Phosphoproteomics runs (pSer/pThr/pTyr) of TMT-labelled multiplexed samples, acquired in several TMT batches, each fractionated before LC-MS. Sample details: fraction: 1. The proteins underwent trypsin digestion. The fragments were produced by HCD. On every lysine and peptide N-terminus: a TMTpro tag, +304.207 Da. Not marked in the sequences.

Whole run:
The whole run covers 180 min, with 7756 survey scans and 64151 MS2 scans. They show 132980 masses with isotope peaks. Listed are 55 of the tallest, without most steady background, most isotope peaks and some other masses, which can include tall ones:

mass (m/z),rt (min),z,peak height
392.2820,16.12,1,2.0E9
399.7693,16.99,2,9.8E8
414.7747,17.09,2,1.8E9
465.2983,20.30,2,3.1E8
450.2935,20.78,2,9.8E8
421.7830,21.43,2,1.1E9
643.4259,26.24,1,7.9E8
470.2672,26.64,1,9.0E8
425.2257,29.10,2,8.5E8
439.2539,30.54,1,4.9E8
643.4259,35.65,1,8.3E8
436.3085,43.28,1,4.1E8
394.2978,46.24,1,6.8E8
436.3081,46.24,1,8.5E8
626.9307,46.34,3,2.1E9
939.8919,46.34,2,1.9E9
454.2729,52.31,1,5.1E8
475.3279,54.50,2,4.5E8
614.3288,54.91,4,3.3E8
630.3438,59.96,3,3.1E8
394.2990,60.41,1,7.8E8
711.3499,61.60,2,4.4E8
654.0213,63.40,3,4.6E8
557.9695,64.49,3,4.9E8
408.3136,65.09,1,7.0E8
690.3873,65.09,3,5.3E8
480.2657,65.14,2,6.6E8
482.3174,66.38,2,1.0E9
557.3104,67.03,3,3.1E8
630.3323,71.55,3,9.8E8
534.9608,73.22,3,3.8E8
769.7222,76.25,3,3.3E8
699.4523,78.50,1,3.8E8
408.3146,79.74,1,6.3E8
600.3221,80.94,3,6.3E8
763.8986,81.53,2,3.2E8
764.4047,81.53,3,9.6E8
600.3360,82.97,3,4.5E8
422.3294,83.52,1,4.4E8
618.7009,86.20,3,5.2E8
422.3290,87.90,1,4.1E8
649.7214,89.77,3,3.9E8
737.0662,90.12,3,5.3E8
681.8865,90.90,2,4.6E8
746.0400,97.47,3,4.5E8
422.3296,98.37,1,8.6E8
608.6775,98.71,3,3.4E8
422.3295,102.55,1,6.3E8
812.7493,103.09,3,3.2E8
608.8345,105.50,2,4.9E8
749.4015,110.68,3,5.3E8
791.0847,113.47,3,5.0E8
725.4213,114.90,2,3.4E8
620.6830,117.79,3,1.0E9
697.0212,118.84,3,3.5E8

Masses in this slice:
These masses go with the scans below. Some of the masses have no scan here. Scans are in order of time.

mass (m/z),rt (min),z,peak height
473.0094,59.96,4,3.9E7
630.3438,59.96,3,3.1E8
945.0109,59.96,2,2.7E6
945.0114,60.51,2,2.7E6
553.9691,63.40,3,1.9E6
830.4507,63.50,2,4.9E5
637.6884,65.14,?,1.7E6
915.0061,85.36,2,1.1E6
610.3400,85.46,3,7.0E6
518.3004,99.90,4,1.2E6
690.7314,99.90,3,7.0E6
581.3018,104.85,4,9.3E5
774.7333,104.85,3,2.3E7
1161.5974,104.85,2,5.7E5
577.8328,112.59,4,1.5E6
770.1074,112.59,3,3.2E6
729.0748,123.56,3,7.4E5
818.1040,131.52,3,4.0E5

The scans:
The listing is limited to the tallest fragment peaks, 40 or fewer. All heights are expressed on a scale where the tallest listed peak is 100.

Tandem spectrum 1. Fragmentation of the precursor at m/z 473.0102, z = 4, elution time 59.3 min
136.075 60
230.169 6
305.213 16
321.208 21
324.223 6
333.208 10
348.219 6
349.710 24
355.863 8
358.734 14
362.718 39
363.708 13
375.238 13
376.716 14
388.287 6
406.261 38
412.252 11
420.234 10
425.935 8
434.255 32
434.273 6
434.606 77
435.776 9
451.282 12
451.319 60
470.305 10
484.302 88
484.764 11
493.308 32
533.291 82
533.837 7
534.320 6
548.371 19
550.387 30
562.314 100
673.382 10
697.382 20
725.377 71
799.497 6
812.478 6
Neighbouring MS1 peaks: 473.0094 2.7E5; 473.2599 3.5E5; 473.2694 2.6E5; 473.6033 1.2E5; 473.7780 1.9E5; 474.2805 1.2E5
Marked peaks:
m/z 136.075: imm Y
m/z 305.213: tag ion
m/z 355.863: y6+++
m/z 406.261: a1+
m/z 434.255: b1+
m/z 435.776: y5-H3PO4++
m/z 451.319: y1+
m/z 484.302: y6-H3PO4++
m/z 484.764: y5++
m/z 533.291: y6++
m/z 533.837: y7-H3PO4++
m/z 534.320: a2+
m/z 548.371: y2+
m/z 562.314: b2+
m/z 697.382: a3+
m/z 725.377: b3+
Proposed peptide: EQYVPPRS(ph)PK - 0.95

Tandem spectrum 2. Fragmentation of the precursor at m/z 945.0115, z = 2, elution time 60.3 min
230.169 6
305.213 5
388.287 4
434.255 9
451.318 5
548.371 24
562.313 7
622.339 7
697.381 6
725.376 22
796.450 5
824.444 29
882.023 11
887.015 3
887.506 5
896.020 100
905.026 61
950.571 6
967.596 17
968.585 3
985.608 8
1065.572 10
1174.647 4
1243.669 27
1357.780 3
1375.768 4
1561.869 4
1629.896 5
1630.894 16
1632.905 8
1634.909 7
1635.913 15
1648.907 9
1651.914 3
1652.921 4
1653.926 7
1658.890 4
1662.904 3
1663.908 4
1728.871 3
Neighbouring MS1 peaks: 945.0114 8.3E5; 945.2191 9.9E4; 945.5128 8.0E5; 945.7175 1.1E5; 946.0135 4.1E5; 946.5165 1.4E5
The same neutral mass as scan 1, in a different charge state. Shared peaks include scan 1's b1+, b2+, b3+, y1+ and y2+.
Marked peaks:
m/z 305.213: tag ion
m/z 434.255: b1+
m/z 451.318: y1+
m/z 548.371: y2+
m/z 562.313: b2+
m/z 622.339: b8-H3PO4++
m/z 697.381: a3+
m/z 725.376: b3+
m/z 796.450: a4+
m/z 824.444: b4+
m/z 896.020: p-H3PO4++
m/z 967.596: y6-H3PO4+
m/z 1065.572: y6+
m/z 1174.647: b7+
m/z 1243.669: b8-H3PO4+
m/z 1357.780: y9-H3PO4+
Proposed peptide: EQYVPPRS(ph)PK - 0.99

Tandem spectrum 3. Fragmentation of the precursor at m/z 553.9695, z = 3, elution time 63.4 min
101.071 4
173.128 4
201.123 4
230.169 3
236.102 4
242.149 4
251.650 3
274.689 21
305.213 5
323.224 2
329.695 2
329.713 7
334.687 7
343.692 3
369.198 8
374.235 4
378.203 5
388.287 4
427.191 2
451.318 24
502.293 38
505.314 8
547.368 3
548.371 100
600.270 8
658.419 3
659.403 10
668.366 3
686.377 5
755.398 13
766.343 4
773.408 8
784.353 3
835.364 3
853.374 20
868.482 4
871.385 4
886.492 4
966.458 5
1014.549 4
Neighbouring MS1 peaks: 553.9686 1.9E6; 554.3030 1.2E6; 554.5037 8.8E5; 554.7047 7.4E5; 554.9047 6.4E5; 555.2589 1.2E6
Marked peaks:
m/z 101.071: imm Q
m/z 173.128: int SL-CO
m/z 201.123: int SL
m/z 242.149: int LQ
m/z 274.689: y2++
m/z 305.213: tag ion
m/z 451.318: y1+
m/z 502.293: b2-H3PO4+
m/z 548.371: y2+
m/z 600.270: b2+
m/z 658.419: y3-H2O+
m/z 659.403: y3-NH3+
m/z 686.377: b4-H3PO4+
m/z 766.343: b4-H2O+
m/z 773.408: b5-H3PO4+
m/z 784.353: b4+
m/z 853.374: b5-H2O+
m/z 871.385: b5+
m/z 886.492: b6-H3PO4+
m/z 966.458: b6-H2O+
m/z 1014.549: b7-H3PO4+
Proposed peptide: S(ph)QPSSLQPK - 0.99

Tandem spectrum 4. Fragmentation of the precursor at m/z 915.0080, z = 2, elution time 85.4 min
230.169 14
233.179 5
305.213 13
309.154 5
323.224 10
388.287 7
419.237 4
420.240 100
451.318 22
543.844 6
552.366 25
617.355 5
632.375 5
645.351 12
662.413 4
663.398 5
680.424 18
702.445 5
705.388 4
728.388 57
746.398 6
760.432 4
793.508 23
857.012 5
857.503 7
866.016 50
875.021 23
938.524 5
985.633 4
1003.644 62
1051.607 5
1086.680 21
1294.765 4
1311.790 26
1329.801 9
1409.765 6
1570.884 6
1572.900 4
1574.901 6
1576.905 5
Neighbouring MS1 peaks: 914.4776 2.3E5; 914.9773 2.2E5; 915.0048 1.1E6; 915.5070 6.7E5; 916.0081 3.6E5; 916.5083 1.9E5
Marked peaks:
m/z 305.213: tag ion
m/z 420.240: b1+
m/z 451.318: y1+
m/z 543.844: y7-H3PO4++
m/z 552.366: y2+
m/z 617.355: a3+
m/z 645.351: b3+
m/z 662.413: y3-H2O+
m/z 663.398: y3-NH3+
m/z 680.424: y3+
m/z 705.388: y9++
m/z 728.388: b4-H3PO4+
m/z 793.508: y4+
m/z 866.016: p-H3PO4++
m/z 938.524: b6-H3PO4+
m/z 985.633: y6-H2O+
m/z 1003.644: y6+
m/z 1051.607: b7-H3PO4+
m/z 1086.680: y7-H3PO4+
m/z 1311.790: y9-H3PO4+
m/z 1409.765: y9+
Proposed peptide: DPQT(ph)PILQTK - 0.98

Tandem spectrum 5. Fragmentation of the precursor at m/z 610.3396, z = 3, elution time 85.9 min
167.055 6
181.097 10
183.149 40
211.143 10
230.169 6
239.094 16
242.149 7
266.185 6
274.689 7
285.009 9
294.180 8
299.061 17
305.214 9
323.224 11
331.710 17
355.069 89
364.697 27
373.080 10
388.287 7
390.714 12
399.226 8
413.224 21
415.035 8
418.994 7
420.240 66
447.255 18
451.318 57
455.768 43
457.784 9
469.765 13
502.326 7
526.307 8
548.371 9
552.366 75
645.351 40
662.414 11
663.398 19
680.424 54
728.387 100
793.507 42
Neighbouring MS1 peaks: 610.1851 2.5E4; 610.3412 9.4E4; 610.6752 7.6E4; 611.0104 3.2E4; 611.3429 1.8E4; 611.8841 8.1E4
Same neutral mass as scan 4, at another charge. Recurring here: that scan's b1+, b3+, y1+, y2+, y3+ and y4+.
Marked peaks:
m/z 183.149: int PI-CO
m/z 211.143: int PI
m/z 242.149: int LQ
m/z 305.214: tag ion
m/z 331.710: y3-H2O++
m/z 420.240: b1+
m/z 451.318: y1+
m/z 502.326: y6++
m/z 552.366: y2+
m/z 645.351: b3+
m/z 662.414: y3-H2O+
m/z 663.398: y3-NH3+
m/z 680.424: y3+
m/z 728.387: b4-H3PO4+
m/z 793.507: y4+
Proposed peptide: DPQT(ph)PILQTK - 0.99

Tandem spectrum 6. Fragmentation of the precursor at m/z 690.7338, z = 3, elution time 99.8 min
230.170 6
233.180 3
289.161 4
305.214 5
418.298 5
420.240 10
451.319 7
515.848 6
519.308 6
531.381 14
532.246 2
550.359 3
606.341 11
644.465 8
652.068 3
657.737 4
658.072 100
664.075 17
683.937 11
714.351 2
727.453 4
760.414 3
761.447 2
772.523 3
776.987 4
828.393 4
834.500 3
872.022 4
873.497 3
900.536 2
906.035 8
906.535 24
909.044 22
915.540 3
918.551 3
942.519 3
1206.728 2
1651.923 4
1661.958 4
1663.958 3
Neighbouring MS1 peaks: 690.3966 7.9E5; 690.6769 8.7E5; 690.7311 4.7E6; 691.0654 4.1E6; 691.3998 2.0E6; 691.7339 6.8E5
Marked peaks:
m/z 305.214: tag ion
m/z 420.240: b1+
m/z 451.319: y1+
m/z 515.848: y3++
m/z 519.308: b2+
m/z 550.359: y4-H3PO4++
m/z 606.341: b3+
m/z 658.072: p-H3PO4+++
m/z 683.937: y7-H3PO4++
m/z 727.453: y8-H3PO4++
m/z 760.414: b5+
m/z 761.447: b9-H3PO4++
m/z 776.987: y9-H3PO4++
m/z 873.497: b6+
m/z 942.519: b7-H3PO4+
Proposed peptide: DVSPGIS(ph)FKK - 0.99

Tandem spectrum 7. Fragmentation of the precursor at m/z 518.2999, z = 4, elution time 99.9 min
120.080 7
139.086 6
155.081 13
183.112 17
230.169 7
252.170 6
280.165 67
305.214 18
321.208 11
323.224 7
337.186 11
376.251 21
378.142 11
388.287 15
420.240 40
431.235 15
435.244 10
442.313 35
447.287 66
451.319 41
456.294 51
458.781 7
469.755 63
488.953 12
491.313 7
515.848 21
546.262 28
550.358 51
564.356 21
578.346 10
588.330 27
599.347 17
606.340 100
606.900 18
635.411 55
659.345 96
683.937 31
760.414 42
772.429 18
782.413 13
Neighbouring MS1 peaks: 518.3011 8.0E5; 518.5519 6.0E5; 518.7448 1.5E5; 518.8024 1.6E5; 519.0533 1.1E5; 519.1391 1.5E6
The same neutral mass as scan 6, in a different charge state and at about the same time. The peaks in common include that scan's b1+, b3+, b5+, y1+ and y3++.
Marked peaks:
m/z 120.080: imm F
m/z 155.081: int PG
m/z 305.214: tag ion
m/z 420.240: b1+
m/z 442.313: y2++
m/z 451.319: y1+
m/z 488.953: y7+++
m/z 491.313: a2+
m/z 515.848: y3++
m/z 550.358: y4-H3PO4++
m/z 578.346: a3+
m/z 588.330: b3-H2O+
m/z 599.347: y4++
m/z 606.340: b3+
m/z 606.900: y5-H3PO4++
m/z 635.411: y6-H3PO4++
m/z 683.937: y7-H3PO4++
m/z 760.414: b5+
Proposed peptide: DVSPGIS(ph)FKK - 0.99

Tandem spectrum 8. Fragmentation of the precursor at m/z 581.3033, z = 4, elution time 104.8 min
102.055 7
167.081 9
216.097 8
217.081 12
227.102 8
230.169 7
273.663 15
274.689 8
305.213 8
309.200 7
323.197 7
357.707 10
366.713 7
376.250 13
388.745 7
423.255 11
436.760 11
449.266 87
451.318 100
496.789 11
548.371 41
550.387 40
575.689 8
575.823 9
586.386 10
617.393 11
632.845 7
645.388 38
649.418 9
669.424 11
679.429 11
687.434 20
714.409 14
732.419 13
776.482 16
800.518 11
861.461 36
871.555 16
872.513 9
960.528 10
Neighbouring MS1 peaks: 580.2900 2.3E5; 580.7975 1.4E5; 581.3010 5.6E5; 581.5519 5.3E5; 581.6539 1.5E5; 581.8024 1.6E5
Marked peaks:
m/z 102.055: imm E
m/z 216.097: int NT
m/z 217.081: int SE
m/z 227.102: int PE
m/z 305.213: tag ion
m/z 388.745: y4++
m/z 423.255: y5-H3PO4++
m/z 449.266: b2+
m/z 451.318: y1+
m/z 496.789: y6-H3PO4++
m/z 550.387: y2+
m/z 575.823: y8-H3PO4++
m/z 617.393: a4+
m/z 632.845: y9-H3PO4++
m/z 645.388: b4+
m/z 679.429: y3+
m/z 714.409: b5-H2O+
m/z 732.419: b5+
m/z 776.482: y4+
m/z 861.461: b6+
m/z 960.528: b7+
Proposed peptide: SGPVSEVNTGFS(ph)PEVK - 0.98

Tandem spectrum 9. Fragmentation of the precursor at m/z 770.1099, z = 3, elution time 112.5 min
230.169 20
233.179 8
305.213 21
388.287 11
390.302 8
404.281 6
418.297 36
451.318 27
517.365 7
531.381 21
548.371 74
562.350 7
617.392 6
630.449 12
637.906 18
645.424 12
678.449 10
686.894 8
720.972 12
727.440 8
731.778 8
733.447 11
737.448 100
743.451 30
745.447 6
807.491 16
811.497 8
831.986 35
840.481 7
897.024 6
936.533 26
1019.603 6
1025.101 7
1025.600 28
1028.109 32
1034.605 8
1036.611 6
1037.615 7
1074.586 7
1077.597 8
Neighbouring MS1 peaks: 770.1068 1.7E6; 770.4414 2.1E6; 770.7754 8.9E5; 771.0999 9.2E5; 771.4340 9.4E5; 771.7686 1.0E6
Marked peaks:
m/z 305.213: tag ion
m/z 390.302: a1+
m/z 418.297: b1+
m/z 451.318: y1+
m/z 531.381: b2+
m/z 548.371: y2+
m/z 617.392: y3-H3PO4+
m/z 637.906: y6-H3PO4++
m/z 678.449: b3+
m/z 686.894: y6++
m/z 733.447: b7++
m/z 737.448: p-H3PO4+++
m/z 745.447: y4-H3PO4+
m/z 807.491: b4+
m/z 831.986: b9-H3PO4++
m/z 840.481: y9-H3PO4++
m/z 897.024: y10-H3PO4++
m/z 936.533: b5+
Proposed peptide: LIFEEPKQS(ph)PK - 0.99

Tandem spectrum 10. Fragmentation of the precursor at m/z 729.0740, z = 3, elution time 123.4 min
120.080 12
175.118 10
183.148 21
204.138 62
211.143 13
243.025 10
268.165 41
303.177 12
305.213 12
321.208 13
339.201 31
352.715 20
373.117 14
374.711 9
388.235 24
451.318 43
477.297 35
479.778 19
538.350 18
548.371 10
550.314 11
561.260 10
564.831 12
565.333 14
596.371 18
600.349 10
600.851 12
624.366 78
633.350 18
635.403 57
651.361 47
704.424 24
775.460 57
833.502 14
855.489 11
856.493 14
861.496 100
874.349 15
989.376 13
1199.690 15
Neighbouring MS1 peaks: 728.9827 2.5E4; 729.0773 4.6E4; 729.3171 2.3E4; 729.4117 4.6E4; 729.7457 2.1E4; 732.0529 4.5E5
Marked peaks:
m/z 183.148: int PL-CO
m/z 211.143: int PL
m/z 268.165: int PLG
m/z 305.213: tag ion
m/z 339.201: int PLGA
m/z 352.715: y4-H3PO4++
m/z 388.235: y5-H3PO4++
m/z 451.318: y1+
m/z 538.350: y2+
m/z 550.314: b3+
m/z 633.350: b4-H2O+
m/z 635.403: y3+
m/z 651.361: b4+
m/z 704.424: y4-H3PO4+
m/z 775.460: y5-H3PO4+
m/z 833.502: a6+
m/z 861.496: b6+
m/z 1199.690: b10+
Proposed peptide: SGTTPLPLGAIAS(ph)PSK - 0.99

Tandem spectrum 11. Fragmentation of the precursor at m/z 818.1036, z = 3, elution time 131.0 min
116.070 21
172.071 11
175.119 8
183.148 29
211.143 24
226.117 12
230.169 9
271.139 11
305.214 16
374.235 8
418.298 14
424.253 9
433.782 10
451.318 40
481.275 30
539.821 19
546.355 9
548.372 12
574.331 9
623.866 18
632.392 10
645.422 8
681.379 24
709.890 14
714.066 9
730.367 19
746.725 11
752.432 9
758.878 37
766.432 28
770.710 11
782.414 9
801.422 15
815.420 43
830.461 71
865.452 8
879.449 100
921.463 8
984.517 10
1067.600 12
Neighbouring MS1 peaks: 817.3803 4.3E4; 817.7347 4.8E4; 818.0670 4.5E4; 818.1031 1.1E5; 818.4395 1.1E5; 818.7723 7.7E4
Marked peaks:
m/z 116.070: y1+
m/z 172.071: int NG
m/z 183.148: int PL-CO
m/z 211.143: int PL
m/z 226.117: int QP
m/z 271.139: int VNG
m/z 305.214: tag ion
m/z 424.253: int PLVN
m/z 433.782: b2++
m/z 481.275: int PLVNG
m/z 539.821: b4++
m/z 574.331: b5-H3PO4++
m/z 623.866: b6-H3PO4++
m/z 681.379: b7-H3PO4++
m/z 709.890: b8-H3PO4++
m/z 730.367: b7++
m/z 758.878: b8++
m/z 766.432: b9-H3PO4++
m/z 815.420: b9++
m/z 830.461: b10-H3PO4++
m/z 879.449: b10++
m/z 984.517: b12++
Proposed peptide: EKPDS(ph)VDGLQPLVNGVP - 0.98

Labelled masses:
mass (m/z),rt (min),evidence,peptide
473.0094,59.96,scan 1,EQYVPPRS(ph)PK
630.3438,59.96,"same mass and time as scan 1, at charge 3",EQYVPPRS(ph)PK
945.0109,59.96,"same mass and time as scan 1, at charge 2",EQYVPPRS(ph)PK
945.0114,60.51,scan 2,EQYVPPRS(ph)PK
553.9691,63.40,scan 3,S(ph)QPSSLQPK
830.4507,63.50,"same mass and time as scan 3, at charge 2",S(ph)QPSSLQPK
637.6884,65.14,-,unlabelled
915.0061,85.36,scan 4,DPQT(ph)PILQTK
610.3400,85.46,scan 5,DPQT(ph)PILQTK
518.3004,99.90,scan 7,DVSPGIS(ph)FKK
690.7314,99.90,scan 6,DVSPGIS(ph)FKK
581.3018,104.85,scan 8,SGPVSEVNTGFS(ph)PEVK
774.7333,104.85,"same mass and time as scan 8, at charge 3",SGPVSEVNTGFS(ph)PEVK
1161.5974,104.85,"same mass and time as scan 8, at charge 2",SGPVSEVNTGFS(ph)PEVK
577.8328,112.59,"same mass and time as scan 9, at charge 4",LIFEEPKQS(ph)PK
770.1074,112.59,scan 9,LIFEEPKQS(ph)PK
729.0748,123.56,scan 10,SGTTPLPLGAIAS(ph)PSK
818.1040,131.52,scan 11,EKPDS(ph)VDGLQPLVNGVP